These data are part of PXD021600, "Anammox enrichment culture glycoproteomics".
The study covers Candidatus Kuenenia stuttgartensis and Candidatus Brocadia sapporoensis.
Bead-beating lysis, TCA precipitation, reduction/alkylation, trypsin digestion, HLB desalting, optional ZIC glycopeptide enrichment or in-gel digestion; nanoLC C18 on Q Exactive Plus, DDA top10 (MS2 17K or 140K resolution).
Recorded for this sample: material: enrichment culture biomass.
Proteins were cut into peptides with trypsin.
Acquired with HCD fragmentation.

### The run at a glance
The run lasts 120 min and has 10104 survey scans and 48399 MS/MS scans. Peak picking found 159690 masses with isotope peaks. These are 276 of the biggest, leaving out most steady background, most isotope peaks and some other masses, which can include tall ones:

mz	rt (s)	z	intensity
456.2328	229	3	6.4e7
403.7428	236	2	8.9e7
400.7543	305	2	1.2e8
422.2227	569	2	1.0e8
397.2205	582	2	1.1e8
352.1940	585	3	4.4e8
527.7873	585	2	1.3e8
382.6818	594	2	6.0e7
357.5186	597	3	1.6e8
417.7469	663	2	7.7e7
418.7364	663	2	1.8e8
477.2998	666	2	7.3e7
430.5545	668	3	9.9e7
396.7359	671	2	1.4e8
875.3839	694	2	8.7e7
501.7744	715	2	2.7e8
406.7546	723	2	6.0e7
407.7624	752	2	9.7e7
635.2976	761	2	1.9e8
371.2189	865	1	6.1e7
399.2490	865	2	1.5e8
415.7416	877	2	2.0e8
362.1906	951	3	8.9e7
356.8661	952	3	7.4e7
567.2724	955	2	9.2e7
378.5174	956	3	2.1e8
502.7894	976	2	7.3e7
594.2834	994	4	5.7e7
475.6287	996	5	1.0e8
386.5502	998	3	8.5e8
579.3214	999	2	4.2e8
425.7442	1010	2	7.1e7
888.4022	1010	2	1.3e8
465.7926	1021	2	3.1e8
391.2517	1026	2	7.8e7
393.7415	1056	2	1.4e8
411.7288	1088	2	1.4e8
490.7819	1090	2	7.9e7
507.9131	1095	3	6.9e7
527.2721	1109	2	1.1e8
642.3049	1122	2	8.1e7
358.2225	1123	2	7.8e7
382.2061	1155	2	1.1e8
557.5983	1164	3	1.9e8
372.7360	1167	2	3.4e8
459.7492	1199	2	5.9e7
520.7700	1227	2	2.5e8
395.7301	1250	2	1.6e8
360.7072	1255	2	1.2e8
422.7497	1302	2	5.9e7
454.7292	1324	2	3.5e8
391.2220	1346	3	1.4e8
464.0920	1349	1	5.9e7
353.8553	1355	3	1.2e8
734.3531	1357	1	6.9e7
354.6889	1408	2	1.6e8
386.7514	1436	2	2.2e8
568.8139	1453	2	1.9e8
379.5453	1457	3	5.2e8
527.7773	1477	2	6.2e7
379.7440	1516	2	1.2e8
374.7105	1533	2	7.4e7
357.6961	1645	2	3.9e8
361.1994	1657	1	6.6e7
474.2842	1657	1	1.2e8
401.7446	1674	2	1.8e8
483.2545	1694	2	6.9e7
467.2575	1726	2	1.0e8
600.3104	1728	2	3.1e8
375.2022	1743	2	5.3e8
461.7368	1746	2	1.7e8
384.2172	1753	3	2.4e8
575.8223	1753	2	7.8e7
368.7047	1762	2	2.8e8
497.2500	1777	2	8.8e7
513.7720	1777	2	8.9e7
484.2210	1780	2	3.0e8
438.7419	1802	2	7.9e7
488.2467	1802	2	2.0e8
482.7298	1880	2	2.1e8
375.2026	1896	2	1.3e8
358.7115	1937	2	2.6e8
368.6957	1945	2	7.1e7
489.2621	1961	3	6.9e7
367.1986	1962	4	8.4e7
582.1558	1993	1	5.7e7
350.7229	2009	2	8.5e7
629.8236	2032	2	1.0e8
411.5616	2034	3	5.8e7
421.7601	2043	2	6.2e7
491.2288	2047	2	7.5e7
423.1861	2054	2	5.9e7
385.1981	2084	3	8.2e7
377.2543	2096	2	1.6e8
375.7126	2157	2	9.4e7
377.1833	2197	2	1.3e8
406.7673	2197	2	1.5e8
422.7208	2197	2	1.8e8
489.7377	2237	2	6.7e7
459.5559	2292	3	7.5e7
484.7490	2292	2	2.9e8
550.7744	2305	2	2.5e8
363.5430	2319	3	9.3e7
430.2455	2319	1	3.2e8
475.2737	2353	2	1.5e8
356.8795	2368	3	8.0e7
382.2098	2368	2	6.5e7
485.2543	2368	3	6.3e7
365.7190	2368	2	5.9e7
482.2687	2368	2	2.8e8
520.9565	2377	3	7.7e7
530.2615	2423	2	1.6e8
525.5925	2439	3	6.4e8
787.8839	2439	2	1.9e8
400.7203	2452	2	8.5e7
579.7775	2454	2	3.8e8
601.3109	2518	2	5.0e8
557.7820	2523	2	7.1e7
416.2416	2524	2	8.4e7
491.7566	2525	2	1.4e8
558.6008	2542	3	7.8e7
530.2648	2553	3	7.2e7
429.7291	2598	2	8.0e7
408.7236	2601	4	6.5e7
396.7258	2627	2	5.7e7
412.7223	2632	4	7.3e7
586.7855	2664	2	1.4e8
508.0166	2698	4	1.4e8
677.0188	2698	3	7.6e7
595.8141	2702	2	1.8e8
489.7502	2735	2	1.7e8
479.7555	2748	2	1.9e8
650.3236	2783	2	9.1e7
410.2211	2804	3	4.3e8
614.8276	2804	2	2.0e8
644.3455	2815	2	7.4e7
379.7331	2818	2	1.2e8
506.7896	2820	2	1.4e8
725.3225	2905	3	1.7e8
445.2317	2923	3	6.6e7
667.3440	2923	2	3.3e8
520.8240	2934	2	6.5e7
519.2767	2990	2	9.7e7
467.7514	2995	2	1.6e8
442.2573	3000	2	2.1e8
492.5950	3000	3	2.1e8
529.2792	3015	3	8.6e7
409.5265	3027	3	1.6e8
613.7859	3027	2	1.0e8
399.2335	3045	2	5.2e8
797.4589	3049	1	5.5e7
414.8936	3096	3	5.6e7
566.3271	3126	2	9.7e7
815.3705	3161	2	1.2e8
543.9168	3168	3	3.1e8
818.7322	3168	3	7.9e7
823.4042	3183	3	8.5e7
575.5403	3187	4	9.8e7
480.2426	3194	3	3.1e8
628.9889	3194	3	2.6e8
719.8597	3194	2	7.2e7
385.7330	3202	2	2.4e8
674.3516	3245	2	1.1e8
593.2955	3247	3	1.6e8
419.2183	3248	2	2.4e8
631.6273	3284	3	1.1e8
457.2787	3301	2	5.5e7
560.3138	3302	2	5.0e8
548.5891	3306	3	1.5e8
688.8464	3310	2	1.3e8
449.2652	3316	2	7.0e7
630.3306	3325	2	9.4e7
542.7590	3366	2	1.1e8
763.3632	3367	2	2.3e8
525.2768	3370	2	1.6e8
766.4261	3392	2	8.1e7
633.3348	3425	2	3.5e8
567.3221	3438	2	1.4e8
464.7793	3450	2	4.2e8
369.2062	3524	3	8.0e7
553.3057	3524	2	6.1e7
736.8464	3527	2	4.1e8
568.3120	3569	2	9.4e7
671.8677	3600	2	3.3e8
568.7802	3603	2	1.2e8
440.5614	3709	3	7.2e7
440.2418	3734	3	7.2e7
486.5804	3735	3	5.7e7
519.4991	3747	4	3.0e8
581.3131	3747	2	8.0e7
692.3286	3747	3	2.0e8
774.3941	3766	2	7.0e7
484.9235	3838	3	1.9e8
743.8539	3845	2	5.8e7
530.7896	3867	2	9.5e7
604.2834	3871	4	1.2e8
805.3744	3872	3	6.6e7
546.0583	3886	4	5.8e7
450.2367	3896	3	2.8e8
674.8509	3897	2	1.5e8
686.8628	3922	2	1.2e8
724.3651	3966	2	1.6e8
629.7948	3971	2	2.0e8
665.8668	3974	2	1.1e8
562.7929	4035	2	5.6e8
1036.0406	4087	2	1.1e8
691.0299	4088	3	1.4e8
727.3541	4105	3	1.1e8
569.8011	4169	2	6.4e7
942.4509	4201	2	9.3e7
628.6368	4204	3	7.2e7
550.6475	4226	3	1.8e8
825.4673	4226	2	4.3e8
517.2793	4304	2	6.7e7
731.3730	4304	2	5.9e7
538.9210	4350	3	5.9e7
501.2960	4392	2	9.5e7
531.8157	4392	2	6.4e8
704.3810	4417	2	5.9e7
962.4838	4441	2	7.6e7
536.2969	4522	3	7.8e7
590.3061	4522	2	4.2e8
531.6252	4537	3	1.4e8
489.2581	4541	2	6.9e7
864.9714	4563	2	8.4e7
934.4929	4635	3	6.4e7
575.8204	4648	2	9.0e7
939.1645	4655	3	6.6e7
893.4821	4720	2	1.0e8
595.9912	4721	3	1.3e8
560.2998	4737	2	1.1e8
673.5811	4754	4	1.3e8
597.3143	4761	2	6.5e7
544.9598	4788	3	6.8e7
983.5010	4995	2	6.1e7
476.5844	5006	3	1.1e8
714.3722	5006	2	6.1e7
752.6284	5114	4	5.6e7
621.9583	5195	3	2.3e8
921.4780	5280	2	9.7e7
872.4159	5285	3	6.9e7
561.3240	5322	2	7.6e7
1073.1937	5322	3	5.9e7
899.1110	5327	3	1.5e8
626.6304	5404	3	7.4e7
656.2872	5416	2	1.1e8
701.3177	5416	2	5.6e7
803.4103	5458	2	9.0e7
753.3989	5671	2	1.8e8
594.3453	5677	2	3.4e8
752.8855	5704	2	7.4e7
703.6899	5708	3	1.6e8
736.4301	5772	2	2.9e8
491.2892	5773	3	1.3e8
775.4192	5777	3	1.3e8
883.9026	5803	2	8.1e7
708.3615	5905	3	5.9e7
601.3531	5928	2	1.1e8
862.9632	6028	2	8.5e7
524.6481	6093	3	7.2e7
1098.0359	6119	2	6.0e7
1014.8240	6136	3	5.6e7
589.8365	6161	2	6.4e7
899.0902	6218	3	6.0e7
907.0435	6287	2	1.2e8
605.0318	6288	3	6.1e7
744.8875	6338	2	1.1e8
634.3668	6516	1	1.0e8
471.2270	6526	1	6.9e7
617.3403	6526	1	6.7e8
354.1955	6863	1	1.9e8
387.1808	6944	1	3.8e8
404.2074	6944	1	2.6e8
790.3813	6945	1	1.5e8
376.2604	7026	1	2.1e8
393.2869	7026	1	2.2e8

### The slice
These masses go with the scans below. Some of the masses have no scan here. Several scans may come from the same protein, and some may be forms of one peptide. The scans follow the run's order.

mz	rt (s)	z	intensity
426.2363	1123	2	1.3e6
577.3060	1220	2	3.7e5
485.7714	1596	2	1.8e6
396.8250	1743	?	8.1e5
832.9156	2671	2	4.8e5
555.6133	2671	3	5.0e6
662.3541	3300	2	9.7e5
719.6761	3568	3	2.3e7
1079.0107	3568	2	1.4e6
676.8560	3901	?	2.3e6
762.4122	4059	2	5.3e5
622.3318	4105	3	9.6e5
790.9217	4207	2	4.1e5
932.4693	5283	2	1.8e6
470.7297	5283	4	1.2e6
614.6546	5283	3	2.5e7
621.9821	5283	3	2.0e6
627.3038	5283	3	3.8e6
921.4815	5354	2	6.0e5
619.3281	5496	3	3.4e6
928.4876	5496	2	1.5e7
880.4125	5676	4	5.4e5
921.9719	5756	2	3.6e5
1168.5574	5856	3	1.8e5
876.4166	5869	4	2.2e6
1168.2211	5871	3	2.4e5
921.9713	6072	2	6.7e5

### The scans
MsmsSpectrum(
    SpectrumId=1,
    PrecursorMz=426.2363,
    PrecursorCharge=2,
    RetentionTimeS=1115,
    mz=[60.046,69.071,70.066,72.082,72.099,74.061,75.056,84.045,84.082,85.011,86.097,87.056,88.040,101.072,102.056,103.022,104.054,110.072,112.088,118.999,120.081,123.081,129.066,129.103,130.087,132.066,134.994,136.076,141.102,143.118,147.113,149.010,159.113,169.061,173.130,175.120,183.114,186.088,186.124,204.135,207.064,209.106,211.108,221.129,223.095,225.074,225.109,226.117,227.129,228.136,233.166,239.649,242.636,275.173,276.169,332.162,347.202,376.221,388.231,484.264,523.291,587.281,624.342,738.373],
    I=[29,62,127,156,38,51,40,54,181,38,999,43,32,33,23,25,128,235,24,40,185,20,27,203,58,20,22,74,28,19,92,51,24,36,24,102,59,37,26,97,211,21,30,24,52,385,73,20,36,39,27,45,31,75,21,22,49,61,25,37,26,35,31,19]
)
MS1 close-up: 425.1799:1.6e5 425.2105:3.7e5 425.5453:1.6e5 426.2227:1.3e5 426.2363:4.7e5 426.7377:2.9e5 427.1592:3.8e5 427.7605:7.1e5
Potential peptides:
1. INTFTAGK, 0.98
Interpreted peaks: 147.113 (y1), 204.135 (y2), 275.173 (y3), 376.221 (y4), 523.291 (y5), 624.342 (y6), 228.136 (b2), 129.103 (y1-18), 130.087 (y1-17), 186.124 (y2-18), 211.108 (b2-17), 74.061 (T immonium), 84.082 (K-17 immonium), 86.097 (L/I immonium), 87.056 (N immonium), 120.081 (F immonium)

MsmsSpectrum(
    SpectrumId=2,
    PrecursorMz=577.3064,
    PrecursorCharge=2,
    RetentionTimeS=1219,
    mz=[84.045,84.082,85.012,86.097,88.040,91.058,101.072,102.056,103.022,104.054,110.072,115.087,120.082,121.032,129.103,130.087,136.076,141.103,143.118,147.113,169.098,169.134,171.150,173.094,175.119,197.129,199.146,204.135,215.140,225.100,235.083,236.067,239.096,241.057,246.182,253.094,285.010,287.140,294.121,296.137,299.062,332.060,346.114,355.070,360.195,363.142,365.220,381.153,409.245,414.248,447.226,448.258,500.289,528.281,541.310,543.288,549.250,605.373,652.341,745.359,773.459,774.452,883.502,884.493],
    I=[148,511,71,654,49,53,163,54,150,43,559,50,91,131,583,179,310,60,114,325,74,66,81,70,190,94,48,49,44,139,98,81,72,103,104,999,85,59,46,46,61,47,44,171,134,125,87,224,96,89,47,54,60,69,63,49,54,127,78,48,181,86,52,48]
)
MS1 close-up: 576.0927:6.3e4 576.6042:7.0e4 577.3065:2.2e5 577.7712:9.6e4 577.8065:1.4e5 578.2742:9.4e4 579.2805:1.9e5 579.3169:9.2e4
Potential peptides:
1. DHQPAPVYVK, 0.99
Interpreted peaks: 147.113 (y1), 246.182 (y2), 409.245 (y3), 605.373 (y5), 773.459 (y7), 253.094 (b2), 381.153 (b3), 745.359 (b7), 129.103 (y1-18), 130.087 (y1-17), 884.493 (y8-17), 235.083 (b2-18), 363.142 (b3-18), 88.040 (a1), 225.100 (a2), 141.103 (int(PA-28)), 169.098 (int(PA)), 169.134 (int(PV-28)), 197.129 (int(PV)), 360.195 (int(PVY)), 365.220 (int(PAPV)), 528.281 (int(PAPVY)), 84.045 (Q-17 immonium), 84.082 (K-17 immonium), 101.072 (Q immonium), 110.072 (H immonium), 136.076 (Y immonium)

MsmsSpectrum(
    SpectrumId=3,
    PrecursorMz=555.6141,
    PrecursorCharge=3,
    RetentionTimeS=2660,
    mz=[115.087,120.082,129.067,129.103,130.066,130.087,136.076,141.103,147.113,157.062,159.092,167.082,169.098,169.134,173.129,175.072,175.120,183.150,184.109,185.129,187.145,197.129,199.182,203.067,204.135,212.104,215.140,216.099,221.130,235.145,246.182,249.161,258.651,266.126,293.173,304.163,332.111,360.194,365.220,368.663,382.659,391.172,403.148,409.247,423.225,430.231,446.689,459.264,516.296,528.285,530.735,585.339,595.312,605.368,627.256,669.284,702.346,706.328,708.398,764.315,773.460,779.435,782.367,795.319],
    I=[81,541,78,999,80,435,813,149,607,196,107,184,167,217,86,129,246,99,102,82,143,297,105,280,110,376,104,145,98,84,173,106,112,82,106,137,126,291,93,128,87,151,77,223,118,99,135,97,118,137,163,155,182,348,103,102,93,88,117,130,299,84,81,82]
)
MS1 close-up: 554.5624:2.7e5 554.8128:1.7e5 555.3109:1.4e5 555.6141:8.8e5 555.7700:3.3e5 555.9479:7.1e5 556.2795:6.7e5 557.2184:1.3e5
Relative to scan 2, this peptide measures about 511.22 Da heavier. Shared peaks include scan 2's y1, y2, y3, y5 and y7. Moved by the same mass: that scan's b2 to 764.315 (b6 here).
Potential peptides:
1. PNWNDHQPAPVYVK, 0.99
Interpreted peaks: 147.113 (y1), 246.182 (y2), 409.247 (y3), 605.368 (y5), 773.460 (y7), 212.104 (b2), 627.256 (b5), 764.315 (b6), 382.659 (b6(2+)), 446.689 (b7(2+)), 530.735 (b9(2+)), 129.103 (y1-18), 130.087 (y1-17), 184.109 (a2), 360.194 (int(PVY)), 365.220 (int(PAPV)), 459.264 (int(PVYV)), 528.285 (int(PAPVY)), 136.076 (Y immonium), 159.092 (W immonium)

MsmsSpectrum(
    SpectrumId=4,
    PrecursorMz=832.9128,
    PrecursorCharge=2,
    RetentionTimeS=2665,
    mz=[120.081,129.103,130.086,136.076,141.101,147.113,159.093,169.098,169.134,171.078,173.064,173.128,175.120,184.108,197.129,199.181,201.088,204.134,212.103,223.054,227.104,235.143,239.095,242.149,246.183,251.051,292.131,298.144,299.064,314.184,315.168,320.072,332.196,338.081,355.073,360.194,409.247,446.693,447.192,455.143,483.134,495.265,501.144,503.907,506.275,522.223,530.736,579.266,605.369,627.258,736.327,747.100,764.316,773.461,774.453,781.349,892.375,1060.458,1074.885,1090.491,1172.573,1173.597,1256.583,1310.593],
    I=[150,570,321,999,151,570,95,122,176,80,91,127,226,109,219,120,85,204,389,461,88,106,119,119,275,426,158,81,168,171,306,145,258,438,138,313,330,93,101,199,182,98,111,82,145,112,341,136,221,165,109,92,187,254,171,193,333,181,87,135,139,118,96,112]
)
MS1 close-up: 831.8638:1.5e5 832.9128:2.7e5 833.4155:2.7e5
The same neutral mass as scan 3, in a different charge state and at about the same time. The peaks in common include that scan's b6, b7(2+), b9(2+), y1, y2, y3, y5 and y7.
Potential peptides:
1. PNWNDHQPAPVYVK, 0.99
Interpreted peaks: 147.113 (y1), 246.183 (y2), 409.247 (y3), 605.369 (y5), 773.461 (y7), 212.103 (b2), 627.258 (b5), 764.316 (b6), 892.375 (b7), 446.693 (b7(2+)), 1060.458 (b9), 530.736 (b9(2+)), 579.266 (b10(2+)), 1256.583 (b11), 129.103 (y1-18), 130.086 (y1-17), 522.223 (b9-17(2+)), 184.108 (a2), 360.194 (int(PVY)), 136.076 (Y immonium), 159.093 (W immonium), 447.192 (b7(2+)+i)

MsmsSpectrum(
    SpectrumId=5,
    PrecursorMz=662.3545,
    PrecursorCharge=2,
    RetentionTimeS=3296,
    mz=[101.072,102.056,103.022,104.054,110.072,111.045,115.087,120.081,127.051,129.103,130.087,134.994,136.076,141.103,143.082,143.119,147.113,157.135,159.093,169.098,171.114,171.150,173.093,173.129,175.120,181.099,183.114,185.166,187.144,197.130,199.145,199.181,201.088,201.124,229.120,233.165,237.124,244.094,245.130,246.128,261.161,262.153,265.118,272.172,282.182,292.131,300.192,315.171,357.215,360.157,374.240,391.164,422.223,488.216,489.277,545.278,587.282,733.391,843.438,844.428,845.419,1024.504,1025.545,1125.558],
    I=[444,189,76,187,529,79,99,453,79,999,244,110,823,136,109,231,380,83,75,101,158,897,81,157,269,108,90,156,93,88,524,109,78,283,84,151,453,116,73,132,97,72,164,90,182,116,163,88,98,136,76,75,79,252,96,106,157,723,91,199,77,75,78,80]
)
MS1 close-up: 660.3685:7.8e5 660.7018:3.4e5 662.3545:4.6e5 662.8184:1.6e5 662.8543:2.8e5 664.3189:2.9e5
Potential peptides:
1. VVTYQPFDQVK, 0.99
Interpreted peaks: 147.113 (y1), 374.240 (y3), 733.391 (y6), 1024.504 (y8), 1125.558 (y9), 199.145 (b2), 300.192 (b3), 129.103 (y1-18), 130.087 (y1-17), 357.215 (y3-17), 843.438 (y7-18), 844.428 (y7-17), 422.223 (y7-18(2+)), 282.182 (b3-18), 171.150 (a2), 360.157 (int(PFD)), 391.164 (int(FDQ)), 488.216 (int(QPFD)), 587.282 (int(PFDQV)), 101.072 (Q immonium), 120.081 (F immonium), 136.076 (Y immonium)

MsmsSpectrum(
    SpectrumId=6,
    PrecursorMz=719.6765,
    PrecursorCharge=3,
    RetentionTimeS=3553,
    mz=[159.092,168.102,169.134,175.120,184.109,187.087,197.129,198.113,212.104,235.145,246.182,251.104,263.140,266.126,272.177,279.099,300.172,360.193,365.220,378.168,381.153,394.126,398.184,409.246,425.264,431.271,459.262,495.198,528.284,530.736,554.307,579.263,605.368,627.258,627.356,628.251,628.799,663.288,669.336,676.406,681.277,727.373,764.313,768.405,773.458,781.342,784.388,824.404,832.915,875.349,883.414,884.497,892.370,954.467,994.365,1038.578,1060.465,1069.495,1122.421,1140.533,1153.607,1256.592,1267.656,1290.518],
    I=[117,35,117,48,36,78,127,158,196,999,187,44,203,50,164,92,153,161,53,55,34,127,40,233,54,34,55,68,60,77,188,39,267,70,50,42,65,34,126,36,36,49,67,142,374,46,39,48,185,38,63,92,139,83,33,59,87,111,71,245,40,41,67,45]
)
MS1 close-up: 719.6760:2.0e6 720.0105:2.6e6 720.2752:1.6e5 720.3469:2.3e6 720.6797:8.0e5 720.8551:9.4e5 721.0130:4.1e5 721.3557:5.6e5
Against scan 3, this peptide measures about 492.19 Da heavier. The peaks in common include that scan's y2, y3, y5 and y7.
Potential peptides:
1. VYDDPNWNDHQPAPVYVK, 0.99
Interpreted peaks: 246.182 (y2), 409.246 (y3), 605.368 (y5), 676.406 (y6), 773.458 (y7), 1038.578 (y9), 1153.607 (y10), 1267.656 (y11), 727.373 (y12(2+)), 784.388 (y13(2+)), 832.915 (y14(2+)), 263.140 (b2), 378.168 (b3), 884.497 (y8-17), 824.404 (y14-17(2+)), 235.145 (a2), 169.134 (int(PV-28)), 184.109 (int(PN-28)), 197.129 (int(PV)), 212.104 (int(PN)), 251.104 (int(YD-28)), 266.126 (int(HQ)), 279.099 (int(YD)), 360.193 (int(PVY)), 365.220 (int(PAPV)), 381.153 (int(DHQ)), 394.126 (int(YDD)), 398.184 (int(PNW)), 459.262 (int(PVYV)), 495.198 (int(NDHQ)), 528.284 (int(PAPVY)), 627.258 (int(PNWND)), 627.356 (int(PAPVYV)), 764.313 (int(PNWNDH)), 159.092 (W immonium)

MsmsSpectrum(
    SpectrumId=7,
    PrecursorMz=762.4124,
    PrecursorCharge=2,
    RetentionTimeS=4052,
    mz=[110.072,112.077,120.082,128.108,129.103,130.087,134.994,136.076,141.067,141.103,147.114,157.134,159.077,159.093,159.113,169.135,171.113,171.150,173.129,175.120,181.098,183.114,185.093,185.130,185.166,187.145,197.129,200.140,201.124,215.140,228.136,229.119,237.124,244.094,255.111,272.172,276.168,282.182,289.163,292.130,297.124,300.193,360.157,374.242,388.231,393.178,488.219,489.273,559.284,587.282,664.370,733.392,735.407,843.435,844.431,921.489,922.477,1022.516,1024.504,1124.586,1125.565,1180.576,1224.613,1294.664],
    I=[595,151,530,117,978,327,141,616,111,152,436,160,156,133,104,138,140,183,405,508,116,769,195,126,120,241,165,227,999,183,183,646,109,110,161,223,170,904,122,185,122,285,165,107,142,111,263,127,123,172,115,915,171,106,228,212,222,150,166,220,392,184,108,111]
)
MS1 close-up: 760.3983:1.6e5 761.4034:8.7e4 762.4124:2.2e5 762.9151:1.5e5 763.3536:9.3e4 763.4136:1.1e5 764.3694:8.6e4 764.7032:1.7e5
Compared with scan 5, this peptide measures about 200.12 Da heavier. Shared peaks include that scan's y1, y3, y6 and y9.
Potential peptides:
1. VTVVTYQPFDQVK, 0.99
Interpreted peaks: 147.114 (y1), 374.242 (y3), 489.273 (y4), 733.392 (y6), 1125.565 (y9), 201.124 (b2), 300.193 (b3), 129.103 (y1-18), 130.087 (y1-17), 843.435 (y7-18), 844.431 (y7-17), 183.114 (b2-18), 282.182 (b3-18), 173.129 (a2), 200.140 (int(QV-28)), 228.136 (int(QV)), 244.094 (int(DQ)), 292.130 (int(YQ)), 360.157 (int(PFD)), 393.178 (int(TYQ)), 488.219 (int(QPFD)), 587.282 (int(PFDQV)), 120.082 (F immonium), 136.076 (Y immonium)

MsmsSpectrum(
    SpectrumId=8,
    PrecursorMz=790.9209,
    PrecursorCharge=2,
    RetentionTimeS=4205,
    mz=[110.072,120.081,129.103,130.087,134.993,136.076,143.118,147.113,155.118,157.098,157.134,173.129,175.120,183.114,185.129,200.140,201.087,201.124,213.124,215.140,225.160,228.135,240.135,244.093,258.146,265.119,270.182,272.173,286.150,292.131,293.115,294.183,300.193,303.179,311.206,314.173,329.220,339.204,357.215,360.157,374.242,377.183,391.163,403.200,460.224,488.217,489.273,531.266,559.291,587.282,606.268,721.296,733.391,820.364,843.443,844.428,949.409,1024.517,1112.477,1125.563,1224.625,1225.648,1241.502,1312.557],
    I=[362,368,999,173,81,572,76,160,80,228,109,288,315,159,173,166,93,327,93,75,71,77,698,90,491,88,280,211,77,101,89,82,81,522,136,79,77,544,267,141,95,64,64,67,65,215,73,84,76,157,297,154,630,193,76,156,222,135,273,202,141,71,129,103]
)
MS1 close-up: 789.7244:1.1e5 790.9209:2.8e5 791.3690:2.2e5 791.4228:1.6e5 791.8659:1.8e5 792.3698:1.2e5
Against scan 7, the neutral mass is about 57.02 Da heavier. Recurring here: scan 7's y1, y3, y4, y6 and y9. Moved by the same mass: that scan's b2 to 258.146 (b3 here), b3 to 357.215 (b4 here).
Potential peptides:
1. GVTVVTYQPFDQVK, 0.99
Interpreted peaks: 147.113 (y1), 374.242 (y3), 489.273 (y4), 733.391 (y6), 1024.517 (y8), 1125.563 (y9), 1224.625 (y10), 157.098 (b2), 258.146 (b3), 357.215 (b4), 130.087 (y1-17), 843.443 (y7-18), 844.428 (y7-17), 240.135 (b3-18), 339.204 (b4-18), 129.103 (a2), 329.220 (a4), 173.129 (int(VT-28)), 183.114 (int(VT-18)), 200.140 (int(QV-28)), 201.124 (int(VT)), 228.135 (int(QV)), 244.093 (int(DQ)), 265.119 (int(TY)), 292.131 (int(YQ)), 300.193 (int(VTV)), 360.157 (int(PFD)), 391.163 (int(FDQ)), 488.217 (int(QPFD)), 587.282 (int(PFDQV)), 120.081 (F immonium), 136.076 (Y immonium)

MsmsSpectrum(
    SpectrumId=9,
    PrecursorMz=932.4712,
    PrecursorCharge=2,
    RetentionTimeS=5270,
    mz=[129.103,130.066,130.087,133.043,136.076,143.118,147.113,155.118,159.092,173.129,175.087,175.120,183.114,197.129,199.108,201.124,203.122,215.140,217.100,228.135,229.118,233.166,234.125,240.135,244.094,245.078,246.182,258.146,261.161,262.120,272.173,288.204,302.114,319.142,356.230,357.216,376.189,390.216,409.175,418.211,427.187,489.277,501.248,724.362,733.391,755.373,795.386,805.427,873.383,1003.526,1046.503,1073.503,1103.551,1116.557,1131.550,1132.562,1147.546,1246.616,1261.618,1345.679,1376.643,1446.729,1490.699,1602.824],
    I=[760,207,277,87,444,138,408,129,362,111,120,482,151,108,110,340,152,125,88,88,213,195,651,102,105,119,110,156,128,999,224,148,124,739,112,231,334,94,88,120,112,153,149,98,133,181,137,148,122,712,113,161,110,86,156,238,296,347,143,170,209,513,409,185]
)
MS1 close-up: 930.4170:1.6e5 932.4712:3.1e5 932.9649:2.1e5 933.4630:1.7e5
Potential peptides:
1. NFGVTVVTYQPFDQVK with a sodium ion in place of a proton (+21.982 Da); the site is not settled, 0.90
Interpreted peaks: 147.113 (y1), 246.182 (y2), 755.373 (y6), 1046.503 (y8), 1147.546 (y9), 1246.616 (y10), 1345.679 (y11), 1446.729 (y12), 1602.824 (y14), 262.120 (b2), 319.142 (b3), 418.211 (b4), 1490.699 (b13), 129.103 (y1-18), 130.087 (y1-17), 356.230 (y3-18), 357.216 (y3-17), 302.114 (b3-17), 501.248 (b5-18), 234.125 (a2), 390.216 (a4), 173.129 (int(VT-28)), 183.114 (int(VT-18)), 201.124 (int(VT)), 228.135 (int(QV)), 240.135 (int(GVT-18)), 258.146 (int(GVT)), 136.076 (Y immonium)

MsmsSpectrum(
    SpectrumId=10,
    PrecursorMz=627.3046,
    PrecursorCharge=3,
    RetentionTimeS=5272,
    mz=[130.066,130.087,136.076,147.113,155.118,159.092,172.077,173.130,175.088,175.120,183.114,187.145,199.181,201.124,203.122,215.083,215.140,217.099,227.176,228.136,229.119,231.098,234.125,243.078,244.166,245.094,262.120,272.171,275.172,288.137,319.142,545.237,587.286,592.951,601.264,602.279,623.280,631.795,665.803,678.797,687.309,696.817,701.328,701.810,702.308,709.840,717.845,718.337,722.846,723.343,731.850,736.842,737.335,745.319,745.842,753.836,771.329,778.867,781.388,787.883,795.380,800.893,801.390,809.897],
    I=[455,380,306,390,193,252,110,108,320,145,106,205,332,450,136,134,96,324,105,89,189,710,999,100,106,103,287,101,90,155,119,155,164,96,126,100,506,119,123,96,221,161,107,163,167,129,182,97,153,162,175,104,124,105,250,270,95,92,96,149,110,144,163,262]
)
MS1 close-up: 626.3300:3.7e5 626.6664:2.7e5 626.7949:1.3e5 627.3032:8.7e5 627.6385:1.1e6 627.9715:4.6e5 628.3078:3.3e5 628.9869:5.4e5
Potential peptides: unassigned

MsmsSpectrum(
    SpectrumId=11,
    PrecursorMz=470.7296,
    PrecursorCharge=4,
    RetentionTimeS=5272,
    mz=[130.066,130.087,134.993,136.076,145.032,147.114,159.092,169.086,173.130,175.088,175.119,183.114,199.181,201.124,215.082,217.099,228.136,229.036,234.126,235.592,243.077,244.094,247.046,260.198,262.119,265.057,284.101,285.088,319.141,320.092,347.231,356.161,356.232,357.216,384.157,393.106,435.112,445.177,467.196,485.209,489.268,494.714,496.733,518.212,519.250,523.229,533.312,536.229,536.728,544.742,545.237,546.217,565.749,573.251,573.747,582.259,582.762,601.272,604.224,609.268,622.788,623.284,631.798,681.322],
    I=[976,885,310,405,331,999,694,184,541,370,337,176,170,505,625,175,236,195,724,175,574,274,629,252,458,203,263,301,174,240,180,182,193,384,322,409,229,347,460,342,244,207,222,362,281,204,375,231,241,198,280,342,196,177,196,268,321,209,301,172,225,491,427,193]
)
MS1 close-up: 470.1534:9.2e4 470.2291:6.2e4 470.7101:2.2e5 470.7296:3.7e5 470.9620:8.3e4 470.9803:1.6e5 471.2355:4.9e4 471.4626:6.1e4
Potential peptides:
1. NFGVTVVTYQPFDQVK with a calcium ion in place of two protons (+37.947 Da) (unlocalised), 0.40
2. other, 0.60
Interpreted peaks: 147.114 (y1), 582.259 (y9(2+)), 631.798 (y10(2+)), 681.322 (y11(2+)), 262.119 (b2), 319.141 (b3), 519.250 (b5), 130.087 (y1-17), 356.232 (y3-18), 357.216 (y3-17), 523.229 (y8-17(2+)), 573.251 (y9-18(2+)), 573.747 (y9-17(2+)), 622.788 (y10-18(2+)), 623.284 (y10-17(2+)), 234.126 (a2), 136.076 (Y immonium), 582.762 (y9(2+)+i)

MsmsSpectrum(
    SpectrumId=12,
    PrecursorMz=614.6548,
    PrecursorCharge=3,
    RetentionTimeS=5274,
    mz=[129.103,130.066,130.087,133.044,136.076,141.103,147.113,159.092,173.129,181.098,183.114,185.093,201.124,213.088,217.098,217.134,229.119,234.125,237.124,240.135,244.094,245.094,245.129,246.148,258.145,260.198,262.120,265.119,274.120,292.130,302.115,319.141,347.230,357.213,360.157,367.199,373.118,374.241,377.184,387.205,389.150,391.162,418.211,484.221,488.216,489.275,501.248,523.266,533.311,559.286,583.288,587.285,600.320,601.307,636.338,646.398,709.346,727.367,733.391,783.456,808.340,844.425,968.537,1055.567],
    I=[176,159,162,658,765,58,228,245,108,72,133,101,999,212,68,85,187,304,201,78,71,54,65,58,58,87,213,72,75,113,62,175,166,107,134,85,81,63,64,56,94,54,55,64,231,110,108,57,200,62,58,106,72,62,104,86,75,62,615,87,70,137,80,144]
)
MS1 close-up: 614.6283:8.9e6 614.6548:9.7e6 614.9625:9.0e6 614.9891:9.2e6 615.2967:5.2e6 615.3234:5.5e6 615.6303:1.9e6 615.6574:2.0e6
Against scan 9, the neutral mass is about 21.99 Da lighter. The peaks in common include scan 9's b2, b3, b4 and y1. Moved by the same mass: scan 9's y6 to 733.391.
Potential peptides:
1. NFGVTVVTYQPFDQVK, 0.99
Interpreted peaks: 147.113 (y1), 374.241 (y3), 636.338 (y5), 733.391 (y6), 367.199 (y6(2+)), 262.120 (b2), 319.141 (b3), 418.211 (b4), 129.103 (y1-18), 130.087 (y1-17), 357.213 (y3-17), 844.425 (y7-17), 245.094 (b2-17), 302.115 (b3-17), 501.248 (b5-18), 600.320 (b6-18), 234.125 (a2), 240.135 (int(GVT-18)), 258.145 (int(GVT)), 360.157 (int(PFD)), 391.162 (int(FDQ)), 488.216 (int(QPFD)), 587.285 (int(PFDQV)), 136.076 (Y immonium)
Likely co-fragmented peptide: DLC(cam)PDWSGQHIWSLK/3 at m/z 614.63, with 229.119 (b2), 260.198 (y2), 347.230 (y3), 389.150 (b3), 533.311 (y4), 646.398 (y5), 783.456 (y6), 968.537 (y8), 1055.567 (y9)

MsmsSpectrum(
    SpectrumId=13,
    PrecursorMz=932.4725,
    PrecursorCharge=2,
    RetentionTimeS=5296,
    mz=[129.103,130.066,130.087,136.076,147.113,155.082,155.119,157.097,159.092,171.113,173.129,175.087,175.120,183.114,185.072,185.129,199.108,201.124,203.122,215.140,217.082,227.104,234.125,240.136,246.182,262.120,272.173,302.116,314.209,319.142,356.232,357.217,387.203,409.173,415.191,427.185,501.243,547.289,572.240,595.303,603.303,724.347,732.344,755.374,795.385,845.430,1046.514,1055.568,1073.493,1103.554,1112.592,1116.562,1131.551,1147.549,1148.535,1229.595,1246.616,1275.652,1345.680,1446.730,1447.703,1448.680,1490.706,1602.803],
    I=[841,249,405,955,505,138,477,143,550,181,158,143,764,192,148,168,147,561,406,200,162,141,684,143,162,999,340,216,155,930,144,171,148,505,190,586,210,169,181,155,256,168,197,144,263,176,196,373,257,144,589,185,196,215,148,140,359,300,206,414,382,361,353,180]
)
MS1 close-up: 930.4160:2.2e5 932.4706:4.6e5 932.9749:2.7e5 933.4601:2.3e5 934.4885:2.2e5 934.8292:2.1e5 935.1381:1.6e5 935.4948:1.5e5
The same precursor as scan 9 and at about the same time. The peaks in common include that scan's b13, y1, y2, y6, y9, y10, y11 and y12.
Potential peptides:
1. NFGVTVVTYQPFDQVK + a sodium ion in place of a proton (+21.982 Da) (site open), 0.90
Interpreted peaks: 147.113 (y1), 246.182 (y2), 755.374 (y6), 1147.549 (y9), 1246.616 (y10), 1345.680 (y11), 1446.730 (y12), 262.120 (b2), 319.142 (b3), 1490.706 (b13), 129.103 (y1-18), 130.087 (y1-17), 356.232 (y3-18), 357.217 (y3-17), 1229.595 (y10-17), 302.116 (b3-17), 501.243 (b5-18), 234.125 (a2), 136.076 (Y immonium)

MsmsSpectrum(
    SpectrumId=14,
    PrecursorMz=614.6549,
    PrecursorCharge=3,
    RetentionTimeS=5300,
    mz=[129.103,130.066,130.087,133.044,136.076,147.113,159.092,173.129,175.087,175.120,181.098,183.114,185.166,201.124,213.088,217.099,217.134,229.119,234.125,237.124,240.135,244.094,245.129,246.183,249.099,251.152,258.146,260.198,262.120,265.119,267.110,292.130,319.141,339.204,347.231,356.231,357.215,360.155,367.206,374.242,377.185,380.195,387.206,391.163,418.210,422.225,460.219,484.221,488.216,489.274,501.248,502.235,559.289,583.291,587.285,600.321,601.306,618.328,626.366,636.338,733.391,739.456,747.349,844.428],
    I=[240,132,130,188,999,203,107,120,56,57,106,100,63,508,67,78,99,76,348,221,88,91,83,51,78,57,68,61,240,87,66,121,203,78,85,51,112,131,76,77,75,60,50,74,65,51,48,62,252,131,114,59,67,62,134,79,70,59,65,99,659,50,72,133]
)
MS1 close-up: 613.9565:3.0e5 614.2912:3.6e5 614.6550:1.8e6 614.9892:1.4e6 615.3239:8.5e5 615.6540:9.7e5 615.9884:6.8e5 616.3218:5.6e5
The same precursor as scan 12 and at about the same time. Shared peaks include that scan's b2, b3, b4, y1, y3, y5 and y6.
Potential peptides:
1. NFGVTVVTYQPFDQVK, 0.99
Interpreted peaks: 147.113 (y1), 246.183 (y2), 374.242 (y3), 489.274 (y4), 636.338 (y5), 733.391 (y6), 262.120 (b2), 319.141 (b3), 418.210 (b4), 618.328 (b6), 129.103 (y1-18), 130.087 (y1-17), 356.231 (y3-18), 357.215 (y3-17), 844.428 (y7-17), 422.225 (y7-18(2+)), 501.248 (b5-18), 502.235 (b5-17), 600.321 (b6-18), 601.306 (b6-17), 234.125 (a2), 173.129 (int(VT-28)), 183.114 (int(VT-18)), 201.124 (int(VT)), 217.134 (int(PF-28)), 237.124 (int(TY-28)), 240.135 (int(GVT-18)), 244.094 (int(DQ)), 245.129 (int(PF)), 258.146 (int(GVT)), 265.119 (int(TY)), 292.130 (int(YQ)), 360.155 (int(PFD)), 391.163 (int(FDQ)), 488.216 (int(QPFD)), 587.285 (int(PFDQV)), 136.076 (Y immonium)

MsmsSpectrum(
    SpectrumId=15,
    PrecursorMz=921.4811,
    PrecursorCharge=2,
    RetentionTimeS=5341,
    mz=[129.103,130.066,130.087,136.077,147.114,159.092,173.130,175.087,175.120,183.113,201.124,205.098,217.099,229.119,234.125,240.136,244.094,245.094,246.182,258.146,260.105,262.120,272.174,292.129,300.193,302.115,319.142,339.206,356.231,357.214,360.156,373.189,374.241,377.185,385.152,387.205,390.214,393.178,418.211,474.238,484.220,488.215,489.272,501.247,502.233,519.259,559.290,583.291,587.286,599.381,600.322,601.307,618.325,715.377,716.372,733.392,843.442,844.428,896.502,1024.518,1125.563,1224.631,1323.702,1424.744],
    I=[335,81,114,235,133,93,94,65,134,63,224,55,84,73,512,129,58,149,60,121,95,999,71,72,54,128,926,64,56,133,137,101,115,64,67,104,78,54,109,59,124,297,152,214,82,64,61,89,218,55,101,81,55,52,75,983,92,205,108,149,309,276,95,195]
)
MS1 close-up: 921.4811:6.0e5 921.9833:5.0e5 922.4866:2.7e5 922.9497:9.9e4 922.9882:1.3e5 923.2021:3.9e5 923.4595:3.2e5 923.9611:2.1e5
The same neutral mass as scan 14, in a different charge state. Shared peaks include that scan's b3, b4, b6, y1, y2, y3, y4 and y6.
Potential peptides:
1. NFGVTVVTYQPFDQVK, 0.99
Interpreted peaks: 147.114 (y1), 246.182 (y2), 374.241 (y3), 489.272 (y4), 733.392 (y6), 1024.518 (y8), 1125.563 (y9), 1224.631 (y10), 1323.702 (y11), 1424.744 (y12), 262.120 (b2), 319.142 (b3), 418.211 (b4), 519.259 (b5), 618.325 (b6), 129.103 (y1-18), 130.087 (y1-17), 356.231 (y3-18), 357.214 (y3-17), 715.377 (y6-18), 716.372 (y6-17), 843.442 (y7-18), 844.428 (y7-17), 245.094 (b2-17), 302.115 (b3-17), 501.247 (b5-18), 502.233 (b5-17), 600.322 (b6-18), 601.307 (b6-17), 234.125 (a2), 390.214 (a4), 173.130 (int(VT-28)), 183.113 (int(VT-18)), 201.124 (int(VT)), 205.098 (int(FG)), 240.136 (int(GVT-18)), 244.094 (int(DQ)), 258.146 (int(GVT)), 292.129 (int(YQ)), 300.193 (int(VTV)), 360.156 (int(PFD)), 373.189 (int(QPF)), 393.178 (int(TYQ)), 488.215 (int(QPFD)), 587.286 (int(PFDQV)), 136.077 (Y immonium)

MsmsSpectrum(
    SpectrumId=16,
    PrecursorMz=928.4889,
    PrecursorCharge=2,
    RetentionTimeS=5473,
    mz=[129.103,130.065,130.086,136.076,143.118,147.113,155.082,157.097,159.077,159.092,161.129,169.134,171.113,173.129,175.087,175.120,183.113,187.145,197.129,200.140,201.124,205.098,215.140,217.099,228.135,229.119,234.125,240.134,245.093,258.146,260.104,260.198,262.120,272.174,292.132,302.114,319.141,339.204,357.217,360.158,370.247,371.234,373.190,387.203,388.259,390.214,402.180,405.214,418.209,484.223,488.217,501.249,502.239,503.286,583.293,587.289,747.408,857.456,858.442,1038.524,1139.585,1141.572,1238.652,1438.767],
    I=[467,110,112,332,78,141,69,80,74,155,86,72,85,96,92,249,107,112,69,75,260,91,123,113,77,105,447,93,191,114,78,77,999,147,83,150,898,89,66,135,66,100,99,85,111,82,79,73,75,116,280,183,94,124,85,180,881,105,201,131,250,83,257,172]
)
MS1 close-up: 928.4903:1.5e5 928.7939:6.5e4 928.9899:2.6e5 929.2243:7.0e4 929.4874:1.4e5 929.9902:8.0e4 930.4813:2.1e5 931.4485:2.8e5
Potential peptides: no peptide assigned

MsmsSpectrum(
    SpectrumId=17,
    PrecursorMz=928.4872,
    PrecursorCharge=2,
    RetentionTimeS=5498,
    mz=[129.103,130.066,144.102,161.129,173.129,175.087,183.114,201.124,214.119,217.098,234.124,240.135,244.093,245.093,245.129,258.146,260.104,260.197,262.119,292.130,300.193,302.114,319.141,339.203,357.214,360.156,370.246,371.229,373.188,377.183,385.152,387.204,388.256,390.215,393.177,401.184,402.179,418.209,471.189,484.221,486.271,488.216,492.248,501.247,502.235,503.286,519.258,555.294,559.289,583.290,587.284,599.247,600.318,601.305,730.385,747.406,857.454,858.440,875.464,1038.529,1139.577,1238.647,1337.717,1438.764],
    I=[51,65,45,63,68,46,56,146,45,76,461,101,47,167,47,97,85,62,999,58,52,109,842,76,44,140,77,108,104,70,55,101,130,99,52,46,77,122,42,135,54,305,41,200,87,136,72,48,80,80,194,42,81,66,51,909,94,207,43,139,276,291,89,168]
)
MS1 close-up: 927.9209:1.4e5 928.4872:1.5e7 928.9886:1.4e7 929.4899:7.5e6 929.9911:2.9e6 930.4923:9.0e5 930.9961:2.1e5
Potential peptides: no reliable match

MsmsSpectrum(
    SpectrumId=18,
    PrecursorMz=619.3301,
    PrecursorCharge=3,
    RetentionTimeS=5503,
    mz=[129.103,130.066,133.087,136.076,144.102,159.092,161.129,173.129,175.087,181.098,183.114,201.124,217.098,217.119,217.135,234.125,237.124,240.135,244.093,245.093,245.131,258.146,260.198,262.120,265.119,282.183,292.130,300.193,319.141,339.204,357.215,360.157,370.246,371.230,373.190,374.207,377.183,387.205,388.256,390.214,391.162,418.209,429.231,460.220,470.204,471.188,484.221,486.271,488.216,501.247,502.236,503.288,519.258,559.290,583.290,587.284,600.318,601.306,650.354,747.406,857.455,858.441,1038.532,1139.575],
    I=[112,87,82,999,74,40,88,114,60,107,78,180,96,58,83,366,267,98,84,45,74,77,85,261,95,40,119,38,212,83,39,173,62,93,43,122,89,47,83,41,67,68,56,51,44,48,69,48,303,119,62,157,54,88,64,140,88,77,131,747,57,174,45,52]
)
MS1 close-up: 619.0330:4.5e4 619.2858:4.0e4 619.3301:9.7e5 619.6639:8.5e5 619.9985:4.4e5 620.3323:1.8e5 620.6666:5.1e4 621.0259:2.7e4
Potential peptides: no peptide assigned

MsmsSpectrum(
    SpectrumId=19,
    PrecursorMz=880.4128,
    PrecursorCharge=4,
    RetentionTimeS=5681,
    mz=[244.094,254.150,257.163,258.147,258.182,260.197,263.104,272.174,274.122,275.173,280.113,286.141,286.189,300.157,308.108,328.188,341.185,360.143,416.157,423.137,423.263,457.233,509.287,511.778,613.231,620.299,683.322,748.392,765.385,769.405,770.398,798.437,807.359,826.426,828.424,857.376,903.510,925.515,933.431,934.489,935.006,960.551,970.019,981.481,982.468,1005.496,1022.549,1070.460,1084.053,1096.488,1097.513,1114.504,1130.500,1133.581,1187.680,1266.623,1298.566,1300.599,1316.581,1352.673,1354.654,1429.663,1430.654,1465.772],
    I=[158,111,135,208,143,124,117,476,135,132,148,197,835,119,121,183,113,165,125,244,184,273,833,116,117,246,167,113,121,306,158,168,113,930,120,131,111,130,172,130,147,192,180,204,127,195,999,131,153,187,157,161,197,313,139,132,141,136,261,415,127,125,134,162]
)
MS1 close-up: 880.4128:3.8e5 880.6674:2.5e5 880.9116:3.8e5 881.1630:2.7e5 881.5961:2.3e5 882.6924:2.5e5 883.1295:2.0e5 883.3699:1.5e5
Potential peptides:
1. VEGYPHSWGTW(ox)IC(cam)FDTTLSDQPVGPYPHQK, 0.30
2. VEGYPHSW(ox)GTWIC(cam)FDTTLSDQPVGPYPHQK, 0.05
3. other, 0.65
The site of the modification is ambiguous.
Interpreted peaks (first sequence): 275.173 (y2), 509.287 (y4), 769.405 (y6), 826.426 (y7), 1022.549 (y9), 511.778 (y9(2+)), 1352.673 (y12), 1097.513 (y28(3+)), 286.141 (b3), 683.322 (b6), 1114.504 (b10), 1316.581 (b11), 1429.663 (b12), 257.163 (y2-18), 1133.581 (y10-17), 1096.488 (b10-18), 1298.566 (b11-18), 258.147 (a3), 244.094 (int(DQ)), 254.150 (int(PVG)), 263.104 (int(FD)), 274.122 (int(SW)), 280.113 (int(C(cam)F-28)), 308.108 (int(C(cam)F)), 423.137 (int(C(cam)FD))

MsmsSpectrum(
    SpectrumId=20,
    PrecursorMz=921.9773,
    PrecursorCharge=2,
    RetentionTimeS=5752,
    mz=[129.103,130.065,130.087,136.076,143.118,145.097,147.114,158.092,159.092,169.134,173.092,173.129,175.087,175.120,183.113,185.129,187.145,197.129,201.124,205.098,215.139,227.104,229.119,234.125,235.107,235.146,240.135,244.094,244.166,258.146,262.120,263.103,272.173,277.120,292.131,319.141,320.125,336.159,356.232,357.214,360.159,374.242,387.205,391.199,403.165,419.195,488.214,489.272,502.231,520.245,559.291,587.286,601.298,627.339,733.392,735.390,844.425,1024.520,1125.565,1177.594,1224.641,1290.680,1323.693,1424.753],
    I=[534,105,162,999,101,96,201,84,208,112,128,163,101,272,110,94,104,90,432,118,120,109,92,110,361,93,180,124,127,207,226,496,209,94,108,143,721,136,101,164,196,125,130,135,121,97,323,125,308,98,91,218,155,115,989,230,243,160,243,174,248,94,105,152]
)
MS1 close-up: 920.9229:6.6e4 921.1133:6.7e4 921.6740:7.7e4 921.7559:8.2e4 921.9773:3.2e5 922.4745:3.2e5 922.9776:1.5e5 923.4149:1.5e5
Against scan 15, the neutral mass is about 0.99 Da heavier. The peaks in common include that scan's y3, y4, y6, y8, y9, y10, y11 and y12. Moved by the same mass: scan 15's b3 to 320.125, b4 to 419.195, b5 to 520.245.
Potential peptides:
1. N(deam)FGVTVVTYQPFDQVK, 0.98
Interpreted peaks: 147.114 (y1), 374.242 (y3), 489.272 (y4), 733.392 (y6), 1024.520 (y8), 1125.565 (y9), 1224.641 (y10), 1323.693 (y11), 1424.753 (y12), 263.103 (b2), 320.125 (b3), 419.195 (b4), 520.245 (b5), 129.103 (y1-18), 130.087 (y1-17), 356.232 (y3-18), 357.214 (y3-17), 844.425 (y7-17), 502.231 (b5-18), 601.298 (b6-18), 235.107 (a2), 292.131 (a3), 391.199 (a4), 173.129 (int(VT-28)), 183.113 (int(VT-18)), 201.124 (int(VT)), 205.098 (int(FG)), 240.135 (int(GVT-18)), 244.094 (int(DQ)), 258.146 (int(GVT)), 360.159 (int(PFD)), 488.214 (int(QPFD)), 587.286 (int(PFDQV)), 136.076 (Y immonium)

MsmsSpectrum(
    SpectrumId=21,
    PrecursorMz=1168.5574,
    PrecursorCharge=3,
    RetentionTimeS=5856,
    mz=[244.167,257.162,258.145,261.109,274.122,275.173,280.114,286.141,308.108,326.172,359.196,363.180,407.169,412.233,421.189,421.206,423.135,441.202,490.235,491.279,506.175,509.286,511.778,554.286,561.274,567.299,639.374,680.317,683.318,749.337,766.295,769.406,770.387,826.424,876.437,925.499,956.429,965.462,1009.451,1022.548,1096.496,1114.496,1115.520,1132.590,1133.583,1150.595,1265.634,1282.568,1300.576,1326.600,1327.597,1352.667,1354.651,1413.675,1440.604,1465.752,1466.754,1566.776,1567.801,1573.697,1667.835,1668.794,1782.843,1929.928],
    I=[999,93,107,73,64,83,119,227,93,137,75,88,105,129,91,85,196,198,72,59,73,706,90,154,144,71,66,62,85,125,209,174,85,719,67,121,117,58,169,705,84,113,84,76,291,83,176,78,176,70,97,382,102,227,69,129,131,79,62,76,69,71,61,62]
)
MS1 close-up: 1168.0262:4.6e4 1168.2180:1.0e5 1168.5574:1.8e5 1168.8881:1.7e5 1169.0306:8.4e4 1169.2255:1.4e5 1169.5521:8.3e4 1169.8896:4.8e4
Potential peptides:
1. VEGYPHSWGTWIC(cam)FDTTLSDQPVGPYPHQK picked at isotope +1, 0.99
Interpreted peaks: 275.173 (y2), 412.233 (y3), 509.286 (y4), 769.406 (y6), 826.424 (y7), 925.499 (y8), 1022.548 (y9), 511.778 (y9(2+)), 1150.595 (y10), 1265.634 (y11), 1352.667 (y12), 1465.752 (y13), 1566.776 (y14), 1667.835 (y15), 1929.928 (y17), 965.462 (y17(2+)), 286.141 (b3), 683.318 (b6), 956.429 (b8), 1114.496 (b10), 1300.576 (b11), 1413.675 (b12), 1573.697 (b13), 257.162 (y2-18), 491.279 (y4-18), 1133.583 (y10-17), 567.299 (y10-17(2+)), 1096.496 (b10-18), 1282.568 (b11-18), 258.145 (a3), 274.122 (int(SW)), 280.114 (int(C(cam)F-28)), 308.108 (int(C(cam)F)), 363.180 (int(PHQ)), 423.135 (int(C(cam)FD)), 1466.754 (y13+i)

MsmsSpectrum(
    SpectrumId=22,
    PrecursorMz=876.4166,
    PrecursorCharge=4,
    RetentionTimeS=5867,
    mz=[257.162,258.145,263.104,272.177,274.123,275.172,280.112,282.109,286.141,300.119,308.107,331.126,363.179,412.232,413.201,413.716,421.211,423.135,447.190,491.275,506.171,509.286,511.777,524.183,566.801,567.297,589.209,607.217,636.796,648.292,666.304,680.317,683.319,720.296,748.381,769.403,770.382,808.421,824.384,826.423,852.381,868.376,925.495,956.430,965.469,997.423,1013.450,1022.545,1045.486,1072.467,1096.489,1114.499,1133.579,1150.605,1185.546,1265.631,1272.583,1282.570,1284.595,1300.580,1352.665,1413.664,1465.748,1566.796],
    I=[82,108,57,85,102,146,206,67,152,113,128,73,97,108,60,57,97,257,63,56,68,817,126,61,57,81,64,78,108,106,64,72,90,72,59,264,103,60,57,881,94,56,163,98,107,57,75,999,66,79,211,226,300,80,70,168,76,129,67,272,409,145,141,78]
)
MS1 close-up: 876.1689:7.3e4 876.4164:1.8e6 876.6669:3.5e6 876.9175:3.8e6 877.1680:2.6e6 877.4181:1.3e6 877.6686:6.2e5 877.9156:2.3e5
Potential peptides:
1. VEGYPHSWGTWIC(cam)FDTTLSDQPVGPYPHQK, 0.99
Interpreted peaks: 275.172 (y2), 412.232 (y3), 509.286 (y4), 769.403 (y6), 826.423 (y7), 413.716 (y7(2+)), 925.495 (y8), 1022.545 (y9), 511.777 (y9(2+)), 1150.605 (y10), 1265.631 (y11), 1352.665 (y12), 1465.748 (y13), 1566.796 (y14), 965.469 (y17(2+)), 1045.486 (y18(2+)), 286.141 (b3), 683.319 (b6), 956.430 (b8), 1013.450 (b9), 1114.499 (b10), 1300.580 (b11), 1413.664 (b12), 257.162 (y2-18), 491.275 (y4-18), 1133.579 (y10-17), 567.297 (y10-17(2+)), 1096.489 (b10-18), 1282.570 (b11-18), 258.145 (a3), 1272.583 (a11), 263.104 (int(FD)), 274.123 (int(IC(cam))), 280.112 (int(C(cam)F-28)), 308.107 (int(C(cam)F)), 331.126 (int(SDQ)), 363.179 (int(PHQ)), 423.135 (int(C(cam)FD)), 447.190 (int(EGYP)), 524.183 (int(C(cam)FDT)), 666.304 (int(PHSWGT))

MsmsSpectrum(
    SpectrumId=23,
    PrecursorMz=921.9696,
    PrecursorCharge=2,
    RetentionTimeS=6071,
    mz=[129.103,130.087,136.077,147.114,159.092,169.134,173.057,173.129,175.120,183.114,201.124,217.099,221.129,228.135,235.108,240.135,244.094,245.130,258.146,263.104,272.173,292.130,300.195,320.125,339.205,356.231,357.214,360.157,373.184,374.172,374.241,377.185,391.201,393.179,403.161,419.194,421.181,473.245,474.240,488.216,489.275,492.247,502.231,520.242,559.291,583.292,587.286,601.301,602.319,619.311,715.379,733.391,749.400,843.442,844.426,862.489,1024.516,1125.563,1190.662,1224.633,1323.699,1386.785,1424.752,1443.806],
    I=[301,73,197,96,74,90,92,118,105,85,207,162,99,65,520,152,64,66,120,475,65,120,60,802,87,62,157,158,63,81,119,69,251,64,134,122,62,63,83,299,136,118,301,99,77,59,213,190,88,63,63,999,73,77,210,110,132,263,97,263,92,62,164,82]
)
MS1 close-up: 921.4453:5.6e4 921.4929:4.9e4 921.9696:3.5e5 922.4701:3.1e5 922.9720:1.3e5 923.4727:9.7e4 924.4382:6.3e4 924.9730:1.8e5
Same precursor as scan 20, but 5 min later. Shared peaks include that scan's y1, y3, y6, y8, y9, y10, y11 and y12.
Potential peptides:
1. N(deam)FGVTVVTYQPFDQVK, 0.98
Interpreted peaks: 147.114 (y1), 374.241 (y3), 733.391 (y6), 1024.516 (y8), 1125.563 (y9), 1224.633 (y10), 1323.699 (y11), 1424.752 (y12), 263.104 (b2), 320.125 (b3), 419.194 (b4), 520.242 (b5), 619.311 (b6), 129.103 (y1-18), 130.087 (y1-17), 356.231 (y3-18), 357.214 (y3-17), 715.379 (y6-18), 843.442 (y7-18), 844.426 (y7-17), 502.231 (b5-18), 601.301 (b6-18), 235.108 (a2), 292.130 (a3), 391.201 (a4), 492.247 (a5), 173.129 (int(VT-28)), 183.114 (int(VT-18)), 201.124 (int(VT)), 228.135 (int(QV)), 240.135 (int(GVT-18)), 244.094 (int(DQ)), 245.130 (int(PF)), 258.146 (int(GVT)), 300.195 (int(VTV)), 360.157 (int(PFD)), 393.179 (int(TYQ)), 488.216 (int(QPFD)), 587.286 (int(PFDQV)), 136.077 (Y immonium)

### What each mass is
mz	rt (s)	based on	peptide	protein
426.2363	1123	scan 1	INTFTAGK	kuste2861
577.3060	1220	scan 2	DHQPAPVYVK	kuste2861
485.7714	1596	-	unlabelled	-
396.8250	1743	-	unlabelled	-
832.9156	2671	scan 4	PNWNDHQPAPVYVK	kuste2861
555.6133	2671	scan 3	PNWNDHQPAPVYVK	kuste2861
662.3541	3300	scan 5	VVTYQPFDQVK	kuste2861
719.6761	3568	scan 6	VYDDPNWNDHQPAPVYVK	kuste2861
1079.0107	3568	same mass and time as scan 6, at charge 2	VYDDPNWNDHQPAPVYVK	kuste2861
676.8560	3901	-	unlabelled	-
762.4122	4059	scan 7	VTVVTYQPFDQVK	kuste2861
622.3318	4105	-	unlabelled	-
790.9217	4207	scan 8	GVTVVTYQPFDQVK	kuste2861
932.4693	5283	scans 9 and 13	NFGVTVVTYQPFDQVK with a sodium ion in place of a proton (+21.982 Da); the site is not settled	kuste2861
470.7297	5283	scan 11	NFGVTVVTYQPFDQVK with a calcium ion in place of two protons (+37.947 Da); the site is not settled (only a guess)	kuste2861, if the peptide is right
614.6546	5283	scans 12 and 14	NFGVTVVTYQPFDQVK	kuste2861
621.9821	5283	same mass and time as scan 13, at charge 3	NFGVTVVTYQPFDQVK, carrying a sodium ion in place of a proton (+21.982 Da) at an undetermined site	kuste2861
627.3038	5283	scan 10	unlabelled	-
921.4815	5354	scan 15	NFGVTVVTYQPFDQVK	kuste2861
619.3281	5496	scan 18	unlabelled	-
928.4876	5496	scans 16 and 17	unlabelled	-
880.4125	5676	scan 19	VEGYPHSWGTW(ox)IC(cam)FDTTLSDQPVGPYPHQK (only a guess)	kuste2861, if the peptide is right
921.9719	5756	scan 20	N(deam)FGVTVVTYQPFDQVK	kuste2861
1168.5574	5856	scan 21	VEGYPHSWGTWIC(cam)FDTTLSDQPVGPYPHQK picked at isotope +1	kuste2861
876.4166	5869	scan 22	VEGYPHSWGTWIC(cam)FDTTLSDQPVGPYPHQK	kuste2861
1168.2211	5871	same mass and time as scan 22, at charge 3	VEGYPHSWGTWIC(cam)FDTTLSDQPVGPYPHQK	kuste2861
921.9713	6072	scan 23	N(deam)FGVTVVTYQPFDQVK	kuste2861

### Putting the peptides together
- Scans 1, 2, 3, 4, 5, 6, 7, 8, 9, 12, 13, 14, 15, 20, 21, 22 and 23: 9 peptides of Hydrazine synthase subunit alpha (kuste2861, Q1Q0T2, Kuenenia stuttgartiensis). These scans cover residues 401-418 and 424-477 of its 809 residues. Scans 11 and 19 may belong here too.